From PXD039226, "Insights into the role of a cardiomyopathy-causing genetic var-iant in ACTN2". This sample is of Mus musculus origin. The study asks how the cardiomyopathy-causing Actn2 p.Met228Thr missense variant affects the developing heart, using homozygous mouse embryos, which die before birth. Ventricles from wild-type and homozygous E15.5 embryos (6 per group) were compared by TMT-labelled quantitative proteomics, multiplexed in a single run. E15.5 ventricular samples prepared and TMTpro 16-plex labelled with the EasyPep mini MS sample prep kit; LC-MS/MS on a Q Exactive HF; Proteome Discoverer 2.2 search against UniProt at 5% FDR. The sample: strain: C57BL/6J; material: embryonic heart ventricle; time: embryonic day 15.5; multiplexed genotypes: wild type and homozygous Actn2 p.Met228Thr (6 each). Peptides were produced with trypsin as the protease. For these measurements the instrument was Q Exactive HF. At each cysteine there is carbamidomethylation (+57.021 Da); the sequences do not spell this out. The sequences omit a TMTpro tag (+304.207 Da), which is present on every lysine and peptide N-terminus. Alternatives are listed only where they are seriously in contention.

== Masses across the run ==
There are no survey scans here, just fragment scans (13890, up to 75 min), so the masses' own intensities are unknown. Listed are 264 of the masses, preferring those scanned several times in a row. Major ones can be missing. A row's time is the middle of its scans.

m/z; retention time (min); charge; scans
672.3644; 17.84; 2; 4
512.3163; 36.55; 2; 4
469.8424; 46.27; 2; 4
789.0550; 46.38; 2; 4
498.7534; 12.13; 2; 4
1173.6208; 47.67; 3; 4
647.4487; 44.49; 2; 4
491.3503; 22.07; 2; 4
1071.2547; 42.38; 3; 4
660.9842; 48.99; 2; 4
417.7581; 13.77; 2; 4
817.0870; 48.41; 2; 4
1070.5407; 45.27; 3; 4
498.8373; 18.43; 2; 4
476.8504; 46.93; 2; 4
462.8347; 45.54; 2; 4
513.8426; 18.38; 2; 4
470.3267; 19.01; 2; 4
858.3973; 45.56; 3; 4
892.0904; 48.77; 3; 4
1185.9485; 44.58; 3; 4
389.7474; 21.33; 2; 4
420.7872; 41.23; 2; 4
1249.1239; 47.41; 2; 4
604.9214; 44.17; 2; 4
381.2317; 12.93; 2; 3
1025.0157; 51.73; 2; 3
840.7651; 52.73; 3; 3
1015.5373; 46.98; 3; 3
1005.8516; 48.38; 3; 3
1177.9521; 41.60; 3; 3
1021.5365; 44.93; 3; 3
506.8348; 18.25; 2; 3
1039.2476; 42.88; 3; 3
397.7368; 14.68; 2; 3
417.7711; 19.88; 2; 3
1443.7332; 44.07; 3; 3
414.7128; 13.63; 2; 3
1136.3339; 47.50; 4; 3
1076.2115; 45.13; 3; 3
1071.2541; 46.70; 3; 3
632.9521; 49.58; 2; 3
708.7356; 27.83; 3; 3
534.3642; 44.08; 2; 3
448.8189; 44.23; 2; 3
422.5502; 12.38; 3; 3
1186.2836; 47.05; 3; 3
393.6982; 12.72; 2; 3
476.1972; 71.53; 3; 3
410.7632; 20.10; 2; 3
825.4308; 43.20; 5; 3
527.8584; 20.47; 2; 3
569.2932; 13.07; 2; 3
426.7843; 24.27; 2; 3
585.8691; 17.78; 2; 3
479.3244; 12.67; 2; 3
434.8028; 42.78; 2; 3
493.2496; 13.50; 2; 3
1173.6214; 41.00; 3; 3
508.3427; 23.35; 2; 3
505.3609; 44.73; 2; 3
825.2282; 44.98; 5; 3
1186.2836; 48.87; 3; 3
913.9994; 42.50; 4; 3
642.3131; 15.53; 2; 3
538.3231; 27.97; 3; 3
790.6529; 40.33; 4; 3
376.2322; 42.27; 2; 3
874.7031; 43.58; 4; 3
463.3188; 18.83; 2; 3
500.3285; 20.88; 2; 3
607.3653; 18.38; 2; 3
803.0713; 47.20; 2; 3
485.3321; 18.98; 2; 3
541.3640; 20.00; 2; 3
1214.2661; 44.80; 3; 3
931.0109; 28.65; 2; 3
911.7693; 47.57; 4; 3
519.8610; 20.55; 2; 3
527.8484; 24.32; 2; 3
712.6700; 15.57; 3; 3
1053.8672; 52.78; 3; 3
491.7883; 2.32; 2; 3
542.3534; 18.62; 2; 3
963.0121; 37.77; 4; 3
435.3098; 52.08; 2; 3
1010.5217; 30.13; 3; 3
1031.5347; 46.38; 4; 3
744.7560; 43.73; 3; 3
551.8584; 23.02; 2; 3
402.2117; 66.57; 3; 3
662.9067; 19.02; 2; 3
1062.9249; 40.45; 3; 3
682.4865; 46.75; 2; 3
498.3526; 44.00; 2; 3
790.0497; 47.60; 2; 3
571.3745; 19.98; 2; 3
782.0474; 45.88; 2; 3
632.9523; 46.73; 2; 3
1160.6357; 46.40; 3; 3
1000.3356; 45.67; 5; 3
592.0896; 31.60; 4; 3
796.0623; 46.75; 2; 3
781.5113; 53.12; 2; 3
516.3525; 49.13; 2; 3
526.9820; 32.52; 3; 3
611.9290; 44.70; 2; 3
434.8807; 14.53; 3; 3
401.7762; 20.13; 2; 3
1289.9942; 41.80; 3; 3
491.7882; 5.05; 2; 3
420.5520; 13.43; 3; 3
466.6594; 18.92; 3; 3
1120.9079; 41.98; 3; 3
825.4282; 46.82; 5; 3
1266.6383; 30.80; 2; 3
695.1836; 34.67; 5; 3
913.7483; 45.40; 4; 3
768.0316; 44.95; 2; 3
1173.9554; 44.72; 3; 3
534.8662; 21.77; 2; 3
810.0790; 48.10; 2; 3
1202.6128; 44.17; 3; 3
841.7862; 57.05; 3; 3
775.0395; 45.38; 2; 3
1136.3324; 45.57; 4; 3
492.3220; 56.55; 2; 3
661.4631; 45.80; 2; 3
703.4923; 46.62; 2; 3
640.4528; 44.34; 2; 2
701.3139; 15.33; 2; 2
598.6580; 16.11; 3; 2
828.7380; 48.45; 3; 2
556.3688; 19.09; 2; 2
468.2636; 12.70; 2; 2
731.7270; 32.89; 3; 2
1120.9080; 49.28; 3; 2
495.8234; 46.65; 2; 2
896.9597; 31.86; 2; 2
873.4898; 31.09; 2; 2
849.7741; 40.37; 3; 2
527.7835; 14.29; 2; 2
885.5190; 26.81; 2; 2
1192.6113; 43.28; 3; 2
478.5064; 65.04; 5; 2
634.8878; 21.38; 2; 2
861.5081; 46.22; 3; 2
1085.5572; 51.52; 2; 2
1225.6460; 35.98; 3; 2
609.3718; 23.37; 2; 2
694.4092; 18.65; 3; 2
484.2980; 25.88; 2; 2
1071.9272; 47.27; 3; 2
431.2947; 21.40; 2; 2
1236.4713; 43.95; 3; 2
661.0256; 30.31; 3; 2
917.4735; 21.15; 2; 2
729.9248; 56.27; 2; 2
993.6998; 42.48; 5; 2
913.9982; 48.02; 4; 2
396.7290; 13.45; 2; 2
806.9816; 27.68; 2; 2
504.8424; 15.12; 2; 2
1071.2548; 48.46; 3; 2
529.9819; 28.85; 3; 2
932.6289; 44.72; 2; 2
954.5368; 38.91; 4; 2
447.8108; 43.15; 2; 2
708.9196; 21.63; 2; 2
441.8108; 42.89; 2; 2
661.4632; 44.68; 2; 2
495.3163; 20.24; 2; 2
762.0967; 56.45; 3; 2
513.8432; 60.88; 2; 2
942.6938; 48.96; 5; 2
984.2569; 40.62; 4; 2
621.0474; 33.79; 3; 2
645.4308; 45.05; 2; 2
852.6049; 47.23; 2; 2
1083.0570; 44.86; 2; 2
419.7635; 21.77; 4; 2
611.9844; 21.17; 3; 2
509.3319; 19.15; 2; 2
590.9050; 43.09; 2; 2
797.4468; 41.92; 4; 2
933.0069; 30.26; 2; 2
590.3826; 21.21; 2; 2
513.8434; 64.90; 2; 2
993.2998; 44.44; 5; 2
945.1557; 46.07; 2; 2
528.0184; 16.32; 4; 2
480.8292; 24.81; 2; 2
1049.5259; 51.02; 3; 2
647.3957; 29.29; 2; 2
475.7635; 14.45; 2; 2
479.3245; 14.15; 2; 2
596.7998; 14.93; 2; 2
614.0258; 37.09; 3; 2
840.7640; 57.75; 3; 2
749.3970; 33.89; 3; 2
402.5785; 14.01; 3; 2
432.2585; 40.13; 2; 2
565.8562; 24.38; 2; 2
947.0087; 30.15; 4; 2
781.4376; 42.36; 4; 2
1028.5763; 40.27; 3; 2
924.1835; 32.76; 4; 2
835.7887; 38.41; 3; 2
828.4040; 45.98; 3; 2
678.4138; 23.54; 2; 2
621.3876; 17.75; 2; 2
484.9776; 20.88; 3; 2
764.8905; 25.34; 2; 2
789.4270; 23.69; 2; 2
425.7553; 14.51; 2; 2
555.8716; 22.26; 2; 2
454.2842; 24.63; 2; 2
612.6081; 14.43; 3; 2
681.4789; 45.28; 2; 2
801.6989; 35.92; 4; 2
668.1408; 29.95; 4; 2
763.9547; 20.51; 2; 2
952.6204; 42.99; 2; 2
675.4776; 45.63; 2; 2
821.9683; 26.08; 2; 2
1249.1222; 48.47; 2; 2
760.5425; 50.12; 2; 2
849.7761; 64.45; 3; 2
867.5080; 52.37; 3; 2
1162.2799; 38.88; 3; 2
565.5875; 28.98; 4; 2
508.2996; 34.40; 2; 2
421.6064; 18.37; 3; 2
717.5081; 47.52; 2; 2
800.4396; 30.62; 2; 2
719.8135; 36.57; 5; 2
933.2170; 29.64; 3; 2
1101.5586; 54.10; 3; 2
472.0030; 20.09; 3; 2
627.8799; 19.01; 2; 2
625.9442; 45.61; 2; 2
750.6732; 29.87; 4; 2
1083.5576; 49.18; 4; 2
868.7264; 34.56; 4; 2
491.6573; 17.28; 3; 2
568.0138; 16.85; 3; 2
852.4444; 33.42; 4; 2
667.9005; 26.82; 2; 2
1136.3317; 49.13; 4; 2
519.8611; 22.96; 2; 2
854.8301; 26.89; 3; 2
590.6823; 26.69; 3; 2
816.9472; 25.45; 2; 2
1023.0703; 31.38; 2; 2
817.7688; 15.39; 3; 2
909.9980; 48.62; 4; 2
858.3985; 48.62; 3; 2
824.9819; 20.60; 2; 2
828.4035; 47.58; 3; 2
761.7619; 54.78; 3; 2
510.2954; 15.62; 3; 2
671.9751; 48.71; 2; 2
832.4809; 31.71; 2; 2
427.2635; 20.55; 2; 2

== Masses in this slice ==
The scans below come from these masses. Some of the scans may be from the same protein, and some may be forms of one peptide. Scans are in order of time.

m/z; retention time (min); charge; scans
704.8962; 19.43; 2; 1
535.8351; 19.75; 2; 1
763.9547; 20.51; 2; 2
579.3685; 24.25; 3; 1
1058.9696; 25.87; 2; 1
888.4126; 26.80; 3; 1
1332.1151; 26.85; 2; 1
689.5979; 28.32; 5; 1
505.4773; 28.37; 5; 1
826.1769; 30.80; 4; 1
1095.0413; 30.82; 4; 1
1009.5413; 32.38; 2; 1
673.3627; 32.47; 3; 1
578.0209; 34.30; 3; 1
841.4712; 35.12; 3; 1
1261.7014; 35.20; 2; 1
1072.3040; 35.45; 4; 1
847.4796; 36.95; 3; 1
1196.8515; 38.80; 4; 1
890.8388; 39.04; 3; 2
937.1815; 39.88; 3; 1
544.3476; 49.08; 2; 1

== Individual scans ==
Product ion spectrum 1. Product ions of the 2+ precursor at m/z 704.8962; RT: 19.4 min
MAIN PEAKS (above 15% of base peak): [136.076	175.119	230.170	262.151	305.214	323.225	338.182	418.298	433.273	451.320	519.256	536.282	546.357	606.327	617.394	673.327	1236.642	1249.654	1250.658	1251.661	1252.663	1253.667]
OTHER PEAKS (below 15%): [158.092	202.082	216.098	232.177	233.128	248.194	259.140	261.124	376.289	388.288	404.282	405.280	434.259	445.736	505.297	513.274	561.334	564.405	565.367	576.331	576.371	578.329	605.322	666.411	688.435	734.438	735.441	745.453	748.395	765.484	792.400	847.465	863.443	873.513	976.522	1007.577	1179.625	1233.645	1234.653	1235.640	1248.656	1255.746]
Shortlist: {"QLAAGQPYTR": "almost certain"}
Protein: Cullin-associated NEDD8-dissociated protein 2 (Cand2, Q6ZQ73)
Peak assignments: 136.08 Y immonium | 158.09 y1-NH3 | 175.12 y1 | 259.14 y2-NH3 | 305.21 whole tag | 405.28 a1 | 433.27 b1 | 519.26 y4-NH3 | 536.28 y4 | 546.36 b2 | 617.39 b3 | 688.44 b4 | 745.45 b5 | 792.40 y7 | 863.44 y8 | 873.51 b6 | 976.52 y9

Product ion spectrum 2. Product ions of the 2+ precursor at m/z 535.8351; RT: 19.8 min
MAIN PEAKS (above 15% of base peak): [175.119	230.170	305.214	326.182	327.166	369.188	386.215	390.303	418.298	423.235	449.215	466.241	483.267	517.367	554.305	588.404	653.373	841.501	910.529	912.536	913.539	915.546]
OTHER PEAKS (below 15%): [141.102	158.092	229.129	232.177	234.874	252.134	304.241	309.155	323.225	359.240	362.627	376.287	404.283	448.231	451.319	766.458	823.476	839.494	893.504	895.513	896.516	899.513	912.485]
Shortlist: {"IVAPPGGR": "almost certain"}
Protein: Dihydropyrimidinase-related protein 3 (Dpysl3, Q62188) (or a close relative)
Peak assignments: 158.09 y1-NH3 | 175.12 y1 | 252.13 internal PPG | 305.21 whole tag | 309.16 internal PPGG | 369.19 y4-NH3 | 386.22 y4 | 390.30 a1 | 418.30 b1 | 466.24 y5-NH3 | 483.27 y5 | 517.37 b2 | 554.31 y6 | 588.40 b3 | 653.37 y7

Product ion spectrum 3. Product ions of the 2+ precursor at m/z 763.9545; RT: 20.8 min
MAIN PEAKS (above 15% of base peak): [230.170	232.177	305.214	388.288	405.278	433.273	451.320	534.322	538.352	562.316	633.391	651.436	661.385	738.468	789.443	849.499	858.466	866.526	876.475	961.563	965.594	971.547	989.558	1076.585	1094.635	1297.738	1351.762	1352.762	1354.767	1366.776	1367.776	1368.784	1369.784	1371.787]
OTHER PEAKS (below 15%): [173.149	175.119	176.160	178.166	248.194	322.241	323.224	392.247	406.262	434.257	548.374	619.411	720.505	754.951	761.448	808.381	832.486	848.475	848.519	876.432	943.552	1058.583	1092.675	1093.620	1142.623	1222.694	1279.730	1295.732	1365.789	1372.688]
Shortlist: {"QEVQSLSK": "almost certain"}
Protein: Dihydropyrimidinase-related protein 3 (Dpysl3, Q62188)
Peak assignments: 305.21 whole tag | 405.28 a1 | 433.27 b1 | 451.32 y1 | 534.32 a2 | 538.35 y2 | 562.32 b2 | 633.39 a3 | 651.44 y3 | 661.39 b3 | 738.47 y4 | 754.95 precursor-H2O++ | 761.45 a4 | 789.44 b4 | 848.48 a5 | 848.52 y5-H2O | 849.50 y5-NH3 | 858.47 b5-H2O | 866.53 y5 | 876.48 b5 | 961.56 a6 | 965.59 y6 | 971.55 b6-H2O | 989.56 b6 | 1058.58 b7-H2O | 1076.59 b7 | 1094.64 y7

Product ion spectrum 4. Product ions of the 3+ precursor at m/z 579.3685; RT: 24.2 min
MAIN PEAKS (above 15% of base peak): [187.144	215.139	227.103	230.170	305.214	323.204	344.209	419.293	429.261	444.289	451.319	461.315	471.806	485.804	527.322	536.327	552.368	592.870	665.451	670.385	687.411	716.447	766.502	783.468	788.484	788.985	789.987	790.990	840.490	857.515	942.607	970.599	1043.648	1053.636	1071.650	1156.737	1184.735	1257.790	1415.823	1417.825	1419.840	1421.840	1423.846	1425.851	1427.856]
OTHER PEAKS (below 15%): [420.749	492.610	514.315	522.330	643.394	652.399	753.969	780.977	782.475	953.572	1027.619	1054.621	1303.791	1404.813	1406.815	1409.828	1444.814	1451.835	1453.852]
Shortlist: {"RPELGITLTK": "almost certain"}
Protein: Glycogenin-1 (Gyg1, Q9R062)
Peak assignments: 187.14 internal IT-CO | 215.14 internal IT | 227.10 internal PE | 305.21 whole tag | 344.21 b3++ | 420.75 b5-NH3++ | 429.26 b5++ | 451.32 y1 | 461.32 b1 | 485.80 b6++ | 527.32 b7-H2O++ | 536.33 b7++ | 552.37 y2 | 592.87 b8++ | 643.39 b9++ | 665.45 y3 | 670.39 b3-NH3 | 687.41 b3 | 766.50 y4 | 783.47 b4-NH3 | 840.49 b5-NH3 | 857.52 b5 | 942.61 a6 | 953.57 b6-NH3 | 970.60 b6 | 1043.65 a7 | 1053.64 b7-H2O | 1054.62 b7-NH3 | 1071.65 b7 | 1156.74 a8 | 1184.74 b8

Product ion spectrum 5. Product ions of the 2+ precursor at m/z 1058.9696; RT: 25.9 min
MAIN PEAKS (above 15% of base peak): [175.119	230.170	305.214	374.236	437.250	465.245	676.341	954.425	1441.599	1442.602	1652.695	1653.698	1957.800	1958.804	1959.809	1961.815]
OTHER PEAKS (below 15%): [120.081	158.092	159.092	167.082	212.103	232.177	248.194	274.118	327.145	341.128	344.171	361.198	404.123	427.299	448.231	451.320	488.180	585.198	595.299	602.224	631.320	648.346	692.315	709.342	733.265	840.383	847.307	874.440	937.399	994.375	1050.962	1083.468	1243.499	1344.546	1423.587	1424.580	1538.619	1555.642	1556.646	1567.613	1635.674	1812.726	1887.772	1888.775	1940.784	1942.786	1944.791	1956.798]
Shortlist: {"CPNPTCENMNFSWR": "almost certain"}
Protein: RNA-binding protein FUS (Fus, P56959)
Peak assignments: 120.08 F immonium | 158.09 y1-NH3 | 159.09 W immonium | 175.12 y1 | 212.10 internal PN | 274.12 internal SW | 305.21 whole tag | 344.17 y2-NH3 | 361.20 y2 | 404.12 internal CEN | 437.25 a1 | 448.23 y3 | 465.25 b1 | 488.18 internal PTCE | 595.30 y4 | 602.22 internal PTCEN | 648.35 a3 | 676.34 b3 | 692.32 y5-NH3 | 709.34 y5 | 733.27 internal PTCENM | 840.38 y6 | 874.44 b5 | 937.40 y7-NH3 | 954.43 y7 | 1083.47 y8 | 1243.50 y9 | 1344.55 y10 | 1423.59 y11-H2O | 1424.58 y11-NH3 | 1441.60 y11 | 1442.60 y11 iso1 | 1538.62 y12-NH3 | 1555.64 y12 | 1635.67 y13-NH3 | 1652.70 y13 | 1653.70 y13 iso1

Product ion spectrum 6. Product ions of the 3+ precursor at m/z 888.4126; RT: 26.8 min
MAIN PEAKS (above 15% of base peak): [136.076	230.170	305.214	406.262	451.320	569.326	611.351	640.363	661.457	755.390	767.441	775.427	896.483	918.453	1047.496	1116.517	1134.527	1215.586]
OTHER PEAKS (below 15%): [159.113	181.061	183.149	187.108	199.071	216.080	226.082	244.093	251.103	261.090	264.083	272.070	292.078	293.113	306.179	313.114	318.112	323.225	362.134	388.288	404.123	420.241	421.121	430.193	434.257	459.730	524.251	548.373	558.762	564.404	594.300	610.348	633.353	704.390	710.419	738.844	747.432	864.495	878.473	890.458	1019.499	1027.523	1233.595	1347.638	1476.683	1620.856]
Shortlist: {"TYADYESVNECMEGVCK": "almost certain"}
Protein: Enhancer of rudimentary homolog (Erh, P84089)
Peak assignments: 136.08 Y immonium | 159.11 internal SV-CO | 187.11 internal SV | 226.08 internal NE-H2O | 244.09 internal NE | 261.09 internal ME | 264.08 internal CM-CO | 292.08 internal CM | 293.11 internal YE | 305.21 whole tag | 306.18 y2++ | 318.11 internal MEG | 404.12 internal NEC | 406.26 b1 | 421.12 internal ECM | 430.19 internal ESVN | 451.32 y1 | 569.33 b2 | 611.35 y2 | 640.36 b3 | 710.42 y3 | 755.39 b4 | 767.44 y4 | 878.47 y5-H2O | 890.46 a5 | 896.48 y5 | 918.45 b5 | 1019.50 a6 | 1027.52 y6 | 1047.50 b6 | 1116.52 b7-H2O | 1134.53 b7 | 1215.59 b8-H2O | 1233.60 b8 | 1347.64 b9 | 1476.68 b10

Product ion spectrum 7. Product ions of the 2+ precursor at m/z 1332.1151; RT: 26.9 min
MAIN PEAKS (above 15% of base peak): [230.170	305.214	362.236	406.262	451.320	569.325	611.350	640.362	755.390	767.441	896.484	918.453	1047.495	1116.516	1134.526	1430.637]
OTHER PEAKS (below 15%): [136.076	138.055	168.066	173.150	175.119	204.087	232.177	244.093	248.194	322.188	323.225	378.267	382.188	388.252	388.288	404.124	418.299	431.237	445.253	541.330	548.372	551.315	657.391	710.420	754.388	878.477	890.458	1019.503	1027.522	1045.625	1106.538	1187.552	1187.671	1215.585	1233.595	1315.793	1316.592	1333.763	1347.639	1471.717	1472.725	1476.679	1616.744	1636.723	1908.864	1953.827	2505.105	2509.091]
Same neutral mass as scan 6, at another charge and at about the same time. Recurring here: that scan's b9, b10, y1, y2, y3, y4, y5 and y6.
Shortlist: {"TYADYESVNECMEGVCK": "almost certain"}
Protein: Enhancer of rudimentary homolog (Erh, P84089)
Peak assignments: 136.08 Y immonium | 244.09 internal NE | 305.21 whole tag | 378.27 a1 | 404.12 internal NEC | 406.26 b1 | 451.32 y1 | 541.33 a2 | 551.32 b2-H2O | 569.33 b2 | 611.35 y2 | 640.36 b3 | 710.42 y3 | 755.39 b4 | 767.44 y4 | 878.48 y5-H2O | 890.46 a5 | 896.48 y5 | 918.45 b5 | 1019.50 a6 | 1027.52 y6 | 1047.50 b6 | 1106.54 a7 | 1116.52 b7-H2O | 1134.53 b7 | 1187.55 y7 | 1215.59 b8-H2O | 1233.60 b8 | 1316.59 y8 | 1347.64 b9 | 1430.64 y9 | 1476.68 b10 | 1616.74 y11 | 1636.72 b11 | 1953.83 b14

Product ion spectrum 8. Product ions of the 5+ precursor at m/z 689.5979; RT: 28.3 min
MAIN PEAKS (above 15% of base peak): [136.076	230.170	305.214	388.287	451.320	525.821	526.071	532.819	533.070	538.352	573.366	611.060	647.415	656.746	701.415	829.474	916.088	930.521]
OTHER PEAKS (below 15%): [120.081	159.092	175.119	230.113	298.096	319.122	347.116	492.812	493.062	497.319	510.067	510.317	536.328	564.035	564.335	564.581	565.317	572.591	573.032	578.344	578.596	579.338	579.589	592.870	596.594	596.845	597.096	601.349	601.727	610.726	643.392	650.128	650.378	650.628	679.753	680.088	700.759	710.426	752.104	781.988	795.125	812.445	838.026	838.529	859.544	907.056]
Compared with scan 4, this peptide measures about 1707.87 Da heavier. Shared peaks include scan 4's b7++, b8++, b9++ and y1.
Shortlist: {"RPELGITLTKLHCWSLTQYSK": "almost certain"}
Protein: Glycogenin-1 (Gyg1, Q9R062)
Peak assignments: 136.08 Y immonium | 159.09 W immonium | 230.11 internal TQ | 298.10 internal HC | 305.21 whole tag | 319.12 internal CW-CO | 347.12 internal CW | 451.32 y1 | 536.33 b7++ | 538.35 y2 | 573.37 b10+++ | 592.87 b8++ | 611.06 b11+++ | 643.39 b9++ | 656.75 b12+++ | 701.42 y3 | 812.45 y4-NH3 | 829.47 y4 | 859.54 b10++ | 916.09 b11++ | 930.52 y5

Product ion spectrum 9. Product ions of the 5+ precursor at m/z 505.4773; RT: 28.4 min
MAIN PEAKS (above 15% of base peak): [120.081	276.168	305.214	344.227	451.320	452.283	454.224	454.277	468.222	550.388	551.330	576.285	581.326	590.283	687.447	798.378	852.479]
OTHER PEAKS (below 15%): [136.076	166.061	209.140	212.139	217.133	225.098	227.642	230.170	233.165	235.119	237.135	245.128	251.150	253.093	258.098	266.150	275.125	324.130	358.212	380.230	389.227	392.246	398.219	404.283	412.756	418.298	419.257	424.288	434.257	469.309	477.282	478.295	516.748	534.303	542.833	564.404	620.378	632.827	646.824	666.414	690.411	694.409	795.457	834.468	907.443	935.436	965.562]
Shortlist: {"FCADHPFLFFIHHVK": "almost certain"}
Protein: Serpin B6 (Serpinb6, Q60854)
Peak assignments: 120.08 F immonium | 209.14 internal HV-CO | 217.13 internal PF-CO | 225.10 internal DH-CO | 235.12 internal HP | 237.14 internal HV | 245.13 internal PF | 251.15 internal IH | 253.09 internal DH | 275.13 internal HH | 305.21 whole tag | 324.13 internal ADH | 344.23 y3++ | 358.21 internal PFL | 398.22 internal FIH | 412.76 y4++ | 424.29 a1 | 451.32 y1 | 452.28 b1 | 468.22 b5++ | 516.75 b6++ | 542.83 y6++ | 550.39 y2 | 590.28 b7++ | 646.82 b8++ | 687.45 y3 | 798.38 b4 | 907.44 a5 | 935.44 b5

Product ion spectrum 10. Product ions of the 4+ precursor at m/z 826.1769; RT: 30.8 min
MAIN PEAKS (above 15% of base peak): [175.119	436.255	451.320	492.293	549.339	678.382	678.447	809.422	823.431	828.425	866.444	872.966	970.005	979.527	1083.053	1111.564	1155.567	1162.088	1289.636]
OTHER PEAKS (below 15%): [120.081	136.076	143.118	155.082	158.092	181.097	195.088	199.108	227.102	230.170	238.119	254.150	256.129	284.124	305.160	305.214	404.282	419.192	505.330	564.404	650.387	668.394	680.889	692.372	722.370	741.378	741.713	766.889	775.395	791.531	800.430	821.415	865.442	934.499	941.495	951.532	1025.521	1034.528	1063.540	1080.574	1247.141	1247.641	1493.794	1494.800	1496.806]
Shortlist: {"MLEMGITGPEGHVLSRPEELEAEAVFR": "almost certain"}
Protein: Dihydropyrimidinase-related protein 3 (Dpysl3, Q62188)
Peak assignments: 120.08 F immonium | 155.08 internal GP | 158.09 y1-NH3 | 175.12 y1 | 195.09 internal GH | 199.11 internal PE-CO | 227.10 internal PE | 238.12 internal TGP-H2O | 256.13 internal TGP | 284.12 internal GPE | 305.16 y2-NH3 | 305.21 whole tag | 436.26 b1 | 492.29 y4 | 549.34 b2 | 650.39 a3 | 678.38 b3 | 692.37 y6 | 722.37 y19+++ | 741.38 y20+++ | 741.71 y20+++ iso1 | 766.89 y13++ | 809.42 b4 | 821.42 y7 | 823.43 y14++ | 866.44 b5 | 872.97 y15++ | 934.50 y8 | 941.50 y16++ | 951.53 a6 | 970.01 y17++ | 979.53 b6 | 1025.52 y18-H2O++ | 1034.53 y18++ | 1063.54 y9 | 1080.57 b7 | 1083.05 y19++ | 1111.56 y20++ | 1162.09 y21++ | 1247.14 y23++ | 1247.64 y23++ iso1 | 1289.64 y11

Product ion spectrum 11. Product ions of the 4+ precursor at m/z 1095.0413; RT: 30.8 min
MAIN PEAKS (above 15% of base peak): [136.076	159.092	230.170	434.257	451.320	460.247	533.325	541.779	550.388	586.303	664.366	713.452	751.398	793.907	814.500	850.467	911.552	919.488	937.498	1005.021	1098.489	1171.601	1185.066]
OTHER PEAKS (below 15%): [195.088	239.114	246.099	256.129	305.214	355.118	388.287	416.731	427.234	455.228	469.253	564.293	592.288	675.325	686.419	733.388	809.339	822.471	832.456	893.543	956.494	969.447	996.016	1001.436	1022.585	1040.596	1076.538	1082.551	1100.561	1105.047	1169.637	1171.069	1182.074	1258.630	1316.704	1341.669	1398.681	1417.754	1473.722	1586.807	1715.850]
Shortlist: {"EVMSVSYASTNLEWLHGCPPPYHTFEEPTYVK": "almost certain"}
Protein: Cytochrome c oxidase subunit 1 (Mtco1, P00397)
Peak assignments: 136.08 Y immonium | 159.09 W immonium | 195.09 internal HG | 239.11 internal HT | 305.21 whole tag | 355.12 internal HGC | 434.26 b1 | 451.32 y1 | 455.23 internal PPPY | 533.33 b2 | 550.39 y2 | 592.29 internal PPPYH | 664.37 b3 | 713.45 y3 | 733.39 b4-H2O | 751.40 b4 | 814.50 y4 | 822.47 a5 | 832.46 b5-H2O | 850.47 b5 | 893.54 y5-H2O | 911.55 y5 | 919.49 b6-H2O | 937.50 b6 | 956.49 y13++ | 996.02 y14-H2O++ | 1005.02 y14++ | 1022.59 y6-H2O | 1040.60 y6 | 1076.54 b16++ | 1082.55 b7-H2O | 1100.56 b7 | 1105.05 b17++ | 1169.64 y7 | 1171.60 b8 | 1182.07 y17++ | 1185.07 b18++ | 1258.63 b9 | 1316.70 y8 | 1341.67 b10-H2O | 1417.75 y9 | 1473.72 b11 | 1586.81 b12 | 1715.85 b13

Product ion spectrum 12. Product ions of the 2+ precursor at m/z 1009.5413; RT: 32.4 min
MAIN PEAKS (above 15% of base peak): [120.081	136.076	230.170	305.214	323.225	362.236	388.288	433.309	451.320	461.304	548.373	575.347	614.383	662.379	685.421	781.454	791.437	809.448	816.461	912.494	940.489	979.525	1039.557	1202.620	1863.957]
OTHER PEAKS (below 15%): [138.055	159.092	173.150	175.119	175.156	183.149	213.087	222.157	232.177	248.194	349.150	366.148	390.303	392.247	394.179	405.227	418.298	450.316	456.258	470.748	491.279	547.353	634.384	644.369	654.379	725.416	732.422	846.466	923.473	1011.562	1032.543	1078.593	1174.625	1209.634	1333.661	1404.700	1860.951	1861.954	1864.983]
Shortlist: {"GVNSFMVYMAYK": "almost certain"}
Protein: Dihydropyrimidinase-related protein 3 (Dpysl3, Q62188)
Peak assignments: 120.08 F immonium | 136.08 Y immonium | 305.21 whole tag | 349.15 internal NSF | 362.24 b1 | 366.15 internal SFM | 394.18 internal MVY | 433.31 a2 | 451.32 y1 | 461.30 b2 | 547.35 a3 | 575.35 b3 | 614.38 y2 | 634.38 a4 | 644.37 b4-H2O | 662.38 b4 | 685.42 y3 | 781.45 a5 | 791.44 b5-H2O | 809.45 b5 | 816.46 y4 | 912.49 a6 | 940.49 b6 | 979.53 y5 | 1011.56 a7 | 1039.56 b7 | 1078.59 y6 | 1174.63 a8 | 1202.62 b8 | 1209.63 y7 | 1333.66 b9 | 1404.70 b10

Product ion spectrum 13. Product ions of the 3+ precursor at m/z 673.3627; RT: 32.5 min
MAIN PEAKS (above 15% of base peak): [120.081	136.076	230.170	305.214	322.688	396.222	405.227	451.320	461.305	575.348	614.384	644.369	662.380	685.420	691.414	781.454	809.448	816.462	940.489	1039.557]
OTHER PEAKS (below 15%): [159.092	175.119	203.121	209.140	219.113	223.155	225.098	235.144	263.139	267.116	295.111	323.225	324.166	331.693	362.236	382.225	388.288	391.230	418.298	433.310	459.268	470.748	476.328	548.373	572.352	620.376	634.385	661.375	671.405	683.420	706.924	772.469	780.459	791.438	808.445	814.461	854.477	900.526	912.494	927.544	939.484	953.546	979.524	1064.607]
The same neutral mass as scan 12, in a different charge state and at about the same time. Shared peaks include that scan's b5, b6, b7, y1, y2, y3, y4 and y5.
Shortlist: {"GVNSFMVYMAYK": "almost certain"}
Protein: Dihydropyrimidinase-related protein 3 (Dpysl3, Q62188)
Peak assignments: 120.08 F immonium | 136.08 Y immonium | 235.14 internal VY-CO | 263.14 internal VY | 267.12 internal YM-CO | 295.11 internal YM | 305.21 whole tag | 362.24 b1 | 433.31 a2 | 451.32 y1 | 461.31 b2 | 575.35 b3 | 614.38 y2 | 634.39 a4 | 644.37 b4-H2O | 662.38 b4 | 685.42 y3 | 781.45 a5 | 791.44 b5-H2O | 809.45 b5 | 816.46 y4 | 912.49 a6 | 940.49 b6 | 979.52 y5 | 1039.56 b7
Probably co-isolated: ITKFENAFLSHVISQHQSLLGNIR/5 at m/z 672.99, with 175.12 y1 | 459.27 y4 | 572.35 y5 | 772.47 y7 | 900.53 y8

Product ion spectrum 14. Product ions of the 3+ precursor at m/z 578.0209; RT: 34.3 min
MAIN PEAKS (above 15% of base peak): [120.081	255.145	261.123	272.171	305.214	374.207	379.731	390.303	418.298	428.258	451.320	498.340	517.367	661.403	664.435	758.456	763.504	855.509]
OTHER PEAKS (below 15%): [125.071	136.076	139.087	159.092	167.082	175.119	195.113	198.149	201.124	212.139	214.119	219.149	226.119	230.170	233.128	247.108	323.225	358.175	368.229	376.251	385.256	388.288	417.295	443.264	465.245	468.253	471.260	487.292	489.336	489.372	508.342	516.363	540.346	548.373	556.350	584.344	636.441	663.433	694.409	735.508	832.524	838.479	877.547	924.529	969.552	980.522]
Shortlist: {"LVFVNPPYLLPR": "almost certain"}
Protein: Cullin-associated NEDD8-dissociated protein 2 (Cand2, Q6ZQ73)
Peak assignments: 120.08 F immonium | 136.08 Y immonium | 175.12 y1 | 195.11 internal PP | 214.12 internal VN | 233.13 internal PY-CO | 255.15 y2-NH3 | 261.12 internal PY | 272.17 y2 | 305.21 whole tag | 358.18 internal PPY | 368.23 y3-NH3 | 374.21 internal PYL | 379.73 y6++ | 385.26 y3 | 390.30 a1 | 418.30 b1 | 428.26 y7++ | 471.26 internal PPYL | 487.29 internal PYLL | 489.37 a2 | 498.34 y4 | 517.37 b2 | 584.34 internal PPYLL | 636.44 a3 | 661.40 y5 | 664.44 b3 | 735.51 a4 | 758.46 y6 | 763.50 b4 | 838.48 y7-NH3 | 855.51 y7 | 877.55 b5 | 969.55 y8

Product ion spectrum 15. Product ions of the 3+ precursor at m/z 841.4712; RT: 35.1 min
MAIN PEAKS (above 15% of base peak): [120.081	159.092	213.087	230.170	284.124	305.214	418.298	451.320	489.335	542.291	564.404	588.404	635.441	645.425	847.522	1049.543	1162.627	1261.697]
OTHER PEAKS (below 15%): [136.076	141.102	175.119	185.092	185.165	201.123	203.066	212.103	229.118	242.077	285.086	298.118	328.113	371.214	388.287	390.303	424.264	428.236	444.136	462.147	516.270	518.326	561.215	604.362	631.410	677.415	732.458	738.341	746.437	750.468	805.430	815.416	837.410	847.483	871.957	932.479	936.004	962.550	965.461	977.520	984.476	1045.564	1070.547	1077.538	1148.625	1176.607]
Shortlist: {"IAVGSDSDLVIWDPDALK": "almost certain"}
Protein: Dihydropyrimidinase-related protein 3 (Dpysl3, Q62188)
Peak assignments: 159.09 W immonium | 185.09 internal DP-CO | 201.12 internal DL-CO | 203.07 internal SD | 213.09 internal DP | 229.12 internal DL | 284.12 internal PDA | 305.21 whole tag | 328.11 internal DPD | 390.30 a1 | 418.30 b1 | 424.26 y5++ | 451.32 y1 | 489.34 b2 | 564.40 y2 | 588.40 b3 | 635.44 y3 | 645.43 b4 | 732.46 b5 | 750.47 y4 | 847.48 b6 | 847.52 y5 | 962.55 y6 | 1049.54 b8 | 1148.63 y7 | 1162.63 b9 | 1261.70 b10

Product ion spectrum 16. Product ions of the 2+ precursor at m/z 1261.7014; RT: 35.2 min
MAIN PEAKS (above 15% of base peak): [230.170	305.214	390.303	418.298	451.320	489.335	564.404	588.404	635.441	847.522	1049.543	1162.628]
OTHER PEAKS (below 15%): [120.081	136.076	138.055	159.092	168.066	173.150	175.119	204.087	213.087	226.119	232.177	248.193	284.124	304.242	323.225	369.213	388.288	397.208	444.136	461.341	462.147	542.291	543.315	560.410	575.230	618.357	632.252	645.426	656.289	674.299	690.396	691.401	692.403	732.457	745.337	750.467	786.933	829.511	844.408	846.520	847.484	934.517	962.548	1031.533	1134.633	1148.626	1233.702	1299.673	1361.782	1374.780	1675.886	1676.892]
Same neutral mass as scan 15, in a different charge state and at about the same time. The peaks in common include scan 15's b9, y1, y2, y3, y4, y5, y6 and y7.
Shortlist: {"IAVGSDSDLVIWDPDALK": "almost certain"}
Protein: Dihydropyrimidinase-related protein 3 (Dpysl3, Q62188)
Peak assignments: 159.09 W immonium | 213.09 internal DP | 284.12 internal PDA | 305.21 whole tag | 390.30 a1 | 397.21 internal PDAL | 418.30 b1 | 451.32 y1 | 461.34 a2 | 489.34 b2 | 560.41 a3 | 564.40 y2 | 588.40 b3 | 635.44 y3 | 645.43 b4 | 732.46 b5 | 750.47 y4 | 829.51 y5-H2O | 847.48 b6 | 847.52 y5 | 934.52 b7 | 962.55 y6 | 1031.53 b8-H2O | 1049.54 b8 | 1134.63 a9 | 1148.63 y7 | 1162.63 b9 | 1374.78 b11 | 1675.89 b13 | 1676.89 b13 iso1

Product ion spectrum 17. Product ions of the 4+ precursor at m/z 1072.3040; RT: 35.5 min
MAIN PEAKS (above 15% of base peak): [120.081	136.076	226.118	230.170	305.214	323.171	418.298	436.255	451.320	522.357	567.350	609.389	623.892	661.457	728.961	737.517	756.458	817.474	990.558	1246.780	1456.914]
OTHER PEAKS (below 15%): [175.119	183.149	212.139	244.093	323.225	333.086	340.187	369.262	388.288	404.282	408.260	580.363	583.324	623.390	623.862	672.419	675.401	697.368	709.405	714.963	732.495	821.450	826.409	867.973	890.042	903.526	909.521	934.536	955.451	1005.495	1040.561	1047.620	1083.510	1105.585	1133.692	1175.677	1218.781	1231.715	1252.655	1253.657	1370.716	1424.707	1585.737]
Shortlist: {"KPQNGIPLPPQIFNEEQYCGDFDSFFSAK": "almost certain"}
Protein: SH3 domain-binding glutamic acid-rich protein (Sh3bgr, Q9WUZ7)
Peak assignments: 120.08 F immonium | 136.08 Y immonium | 226.12 internal PQ | 244.09 internal NE | 305.21 whole tag | 323.17 internal PPQ | 333.09 internal CGD | 369.26 b1++ | 436.26 internal LPPQ | 451.32 y1 | 522.36 y2 | 567.35 b5++ | 583.32 internal PPQIF | 609.39 y3 | 623.89 b6++ | 672.42 b7++ | 697.37 internal PPQIFN | 728.96 b8++ | 737.52 b1 | 756.46 y4 | 890.04 b11++ | 903.53 y5 | 990.56 y6 | 1105.59 y7 | 1133.69 b5 | 1218.78 a6 | 1246.78 b6 | 1252.66 y8 | 1253.66 y8 iso1 | 1424.71 y10 | 1456.91 b8

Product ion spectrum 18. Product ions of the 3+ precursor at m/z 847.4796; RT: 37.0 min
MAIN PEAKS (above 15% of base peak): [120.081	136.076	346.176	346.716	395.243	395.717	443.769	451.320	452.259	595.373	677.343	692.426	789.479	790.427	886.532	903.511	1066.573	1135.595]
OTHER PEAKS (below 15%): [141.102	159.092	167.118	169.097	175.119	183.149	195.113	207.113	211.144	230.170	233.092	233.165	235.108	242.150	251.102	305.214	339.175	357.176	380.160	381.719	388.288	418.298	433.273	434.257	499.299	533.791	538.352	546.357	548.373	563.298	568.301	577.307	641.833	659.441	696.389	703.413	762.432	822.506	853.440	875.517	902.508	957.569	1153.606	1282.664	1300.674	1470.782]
Shortlist: {"EENIIYSFLGLAPPPGSK": "almost certain"}
Protein: SH3 domain-binding glutamic acid-rich protein (Sh3bgr, Q9WUZ7)
Peak assignments: 120.08 F immonium | 136.08 Y immonium | 141.10 internal AP-CO | 167.12 internal PP-CO | 169.10 internal AP | 195.11 internal PP | 207.11 internal SF-CO | 233.09 internal YS-H2O | 235.11 internal SF | 242.15 internal GLA | 251.10 internal YS | 305.21 whole tag | 346.72 y4++ | 357.18 internal ENI | 395.24 y5++ | 434.26 b1 | 443.77 y6++ | 451.32 y1 | 538.35 y2 | 563.30 b2 | 595.37 y3 | 677.34 b3 | 692.43 y4 | 762.43 a4 | 789.48 y5 | 790.43 b4 | 875.52 a5 | 886.53 y6 | 903.51 b5 | 957.57 y7 | 1066.57 b6 | 1135.60 b7-H2O | 1153.61 b7 | 1282.66 b8-H2O | 1300.67 b8 | 1470.78 b10

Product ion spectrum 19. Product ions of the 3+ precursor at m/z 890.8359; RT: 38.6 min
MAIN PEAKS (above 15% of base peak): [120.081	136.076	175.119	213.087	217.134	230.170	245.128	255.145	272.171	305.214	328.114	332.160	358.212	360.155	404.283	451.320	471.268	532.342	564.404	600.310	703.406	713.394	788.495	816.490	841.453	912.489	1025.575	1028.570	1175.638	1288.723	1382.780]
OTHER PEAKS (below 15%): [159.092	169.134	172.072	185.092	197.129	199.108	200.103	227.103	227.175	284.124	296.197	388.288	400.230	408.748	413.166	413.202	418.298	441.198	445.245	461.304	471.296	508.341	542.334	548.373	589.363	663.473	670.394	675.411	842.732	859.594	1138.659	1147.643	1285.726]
Shortlist: {"VGAGNLPDFLPFLLAQIEAQPR": "almost certain"}
Protein: Cullin-associated NEDD8-dissociated protein 2 (Cand2, Q6ZQ73)
Peak assignments: 120.08 F immonium | 172.07 internal GN | 175.12 y1 | 185.09 internal PD-CO | 200.10 internal AQ | 213.09 internal PD | 217.13 internal PF-CO | 227.18 internal LL | 245.13 internal PF | 255.15 y2-NH3 | 272.17 y2 | 305.21 whole tag | 358.21 internal FLP | 360.16 internal PDF | 400.23 y3 | 404.28 b1 | 461.30 b2 | 471.27 y4 | 471.30 internal LPFL | 532.34 b3 | 542.33 internal PFLLA | 589.36 b4 | 600.31 y5 | 670.39 internal PFLLAQ | 675.41 a5 | 703.41 b5 | 713.39 y6 | 788.50 a6 | 816.49 b6 | 841.45 y7 | 912.49 y8 | 1025.58 y9 | 1028.57 b8 | 1138.66 y10 | 1147.64 a9 | 1175.64 b9 | 1285.73 y11 | 1288.72 b10 | 1382.78 y12

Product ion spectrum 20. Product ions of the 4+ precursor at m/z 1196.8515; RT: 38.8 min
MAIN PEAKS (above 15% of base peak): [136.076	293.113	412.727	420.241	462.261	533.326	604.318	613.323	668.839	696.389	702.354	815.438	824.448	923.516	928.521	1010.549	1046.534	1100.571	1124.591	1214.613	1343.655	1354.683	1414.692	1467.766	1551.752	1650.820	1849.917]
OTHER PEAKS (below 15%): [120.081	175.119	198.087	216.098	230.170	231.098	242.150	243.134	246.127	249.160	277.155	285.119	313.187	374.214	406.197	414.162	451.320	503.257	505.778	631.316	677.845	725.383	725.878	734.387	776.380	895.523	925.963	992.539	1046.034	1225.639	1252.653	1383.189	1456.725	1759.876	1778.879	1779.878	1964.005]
Shortlist: {"DLYQVSNTELYEIFTCLGELGAIAQVHAENGDIIAQEQAR at M+1": "almost certain"}
Protein: Dihydropyrimidinase-related protein 3 (Dpysl3, Q62188)
Peak assignments: 120.08 F immonium | 136.08 Y immonium | 175.12 y1 | 198.09 internal NT-H2O | 216.10 internal NT | 231.10 internal TE | 242.15 internal LGA | 243.13 internal EL | 249.16 internal LY-CO | 277.16 internal LY | 293.11 internal YE | 313.19 internal IAQ | 374.21 y3 | 406.20 internal ELY | 420.24 b1 | 503.26 y4 | 533.33 b2 | 631.32 y5 | 696.39 b3 | 702.35 y6 | 776.38 y14++ | 815.44 y7 | 824.45 b4 | 895.52 a5 | 923.52 b5 | 928.52 y8 | 992.54 b6-H2O | 1010.55 b6 | 1046.03 y20++ | 1046.53 y20++ iso1 | 1100.57 y10 | 1124.59 b7 | 1214.61 y11 | 1225.64 b8 | 1343.66 y12 | 1354.68 b9 | 1414.69 y13 | 1467.77 b10 | 1551.75 y14 | 1650.82 y15 | 1759.88 b12 | 1778.88 y16 | 1779.88 y32++ | 1849.92 y17

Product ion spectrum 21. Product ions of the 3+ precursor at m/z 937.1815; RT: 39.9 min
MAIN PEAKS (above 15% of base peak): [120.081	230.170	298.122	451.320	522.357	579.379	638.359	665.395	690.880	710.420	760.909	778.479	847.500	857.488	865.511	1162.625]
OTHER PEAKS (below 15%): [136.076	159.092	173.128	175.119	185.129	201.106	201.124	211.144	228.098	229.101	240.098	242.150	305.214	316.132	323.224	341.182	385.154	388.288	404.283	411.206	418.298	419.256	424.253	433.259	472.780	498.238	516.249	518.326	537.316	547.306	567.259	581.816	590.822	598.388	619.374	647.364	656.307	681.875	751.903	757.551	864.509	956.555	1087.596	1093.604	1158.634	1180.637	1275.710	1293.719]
Shortlist: {"NVFLSPMSISSALAMVFMGAK": "almost certain"}
Protein: Serpin B6 (Serpinb6, Q60854)
Peak assignments: 120.08 F immonium | 173.13 internal LS-CO | 185.13 internal AL | 201.11 internal PM-CO | 201.12 internal LS | 229.10 internal PM | 298.12 internal SPM-H2O | 305.21 whole tag | 316.13 internal SPM | 419.26 b1 | 451.32 y1 | 516.25 internal PMSIS | 518.33 b2 | 522.36 y2 | 579.38 y3 | 665.40 b3 | 710.42 y4 | 778.48 b4 | 847.50 b5-H2O | 857.49 y5 | 865.51 b5 | 956.56 y6 | 1087.60 y7 | 1093.60 b7 | 1158.63 y8 | 1162.63 b8-H2O | 1180.64 b8 | 1275.71 b9-H2O | 1293.72 b9

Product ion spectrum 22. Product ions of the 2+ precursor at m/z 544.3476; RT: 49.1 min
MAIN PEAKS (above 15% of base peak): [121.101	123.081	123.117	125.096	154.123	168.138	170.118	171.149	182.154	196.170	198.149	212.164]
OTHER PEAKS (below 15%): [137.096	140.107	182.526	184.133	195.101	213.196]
Shortlist: none found

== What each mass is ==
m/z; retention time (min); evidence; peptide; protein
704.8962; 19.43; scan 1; QLAAGQPYTR; Cand2
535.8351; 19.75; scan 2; IVAPPGGR; Dpysl3 (or a close relative)
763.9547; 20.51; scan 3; QEVQSLSK; Dpysl3
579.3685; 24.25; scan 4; RPELGITLTK; Gyg1
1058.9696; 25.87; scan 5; CPNPTCENMNFSWR; Fus
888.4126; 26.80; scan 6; TYADYESVNECMEGVCK; Erh
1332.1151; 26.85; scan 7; TYADYESVNECMEGVCK; Erh
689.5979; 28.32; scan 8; RPELGITLTKLHCWSLTQYSK; Gyg1
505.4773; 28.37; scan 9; FCADHPFLFFIHHVK; Serpinb6
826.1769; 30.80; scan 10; MLEMGITGPEGHVLSRPEELEAEAVFR; Dpysl3
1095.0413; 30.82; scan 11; EVMSVSYASTNLEWLHGCPPPYHTFEEPTYVK; Mtco1
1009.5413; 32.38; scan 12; GVNSFMVYMAYK; Dpysl3
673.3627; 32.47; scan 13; GVNSFMVYMAYK; Dpysl3
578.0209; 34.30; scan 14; LVFVNPPYLLPR; Cand2
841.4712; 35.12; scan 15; IAVGSDSDLVIWDPDALK; Dpysl3
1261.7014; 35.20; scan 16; IAVGSDSDLVIWDPDALK; Dpysl3
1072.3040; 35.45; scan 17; KPQNGIPLPPQIFNEEQYCGDFDSFFSAK; Sh3bgr
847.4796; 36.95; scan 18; EENIIYSFLGLAPPPGSK; Sh3bgr
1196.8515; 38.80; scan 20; DLYQVSNTELYEIFTCLGELGAIAQVHAENGDIIAQEQAR at M+1; Dpysl3
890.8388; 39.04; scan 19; VGAGNLPDFLPFLLAQIEAQPR; Cand2
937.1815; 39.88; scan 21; NVFLSPMSISSALAMVFMGAK; Serpinb6
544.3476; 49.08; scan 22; unknown; -

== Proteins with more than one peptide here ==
- Scans 1, 14 and 19: 3 peptides of Cullin-associated NEDD8-dissociated protein 2 (Cand2, Q6ZQ73). These scans cover residues 887-908, 962-973 and 977-986 of its 1235 residues.
- Scans 2, 3, 10, 12, 13, 15, 16 and 20: 6 peptides of Dihydropyrimidinase-related protein 3 (Dpysl3, Q62188). These scans cover residues 150-157, 160-238, 401-418 and 556-563 of its 570 residues. 1 of the peptides could also come from a close relative.
- Scans 4 and 8: 2 peptides of Glycogenin-1 (Gyg1, Q9R062). These scans cover residues 77-97 of its 333 residues.
- Scans 9 and 21: 2 peptides of Serpin B6 (Serpinb6, Q60854). These scans cover residues 26-46 and 351-365 of its 378 residues.
- Scans 17 and 18: 2 peptides of SH3 domain-binding glutamic acid-rich protein (Sh3bgr, Q9WUZ7). These scans cover residues 58-104 of its 214 residues.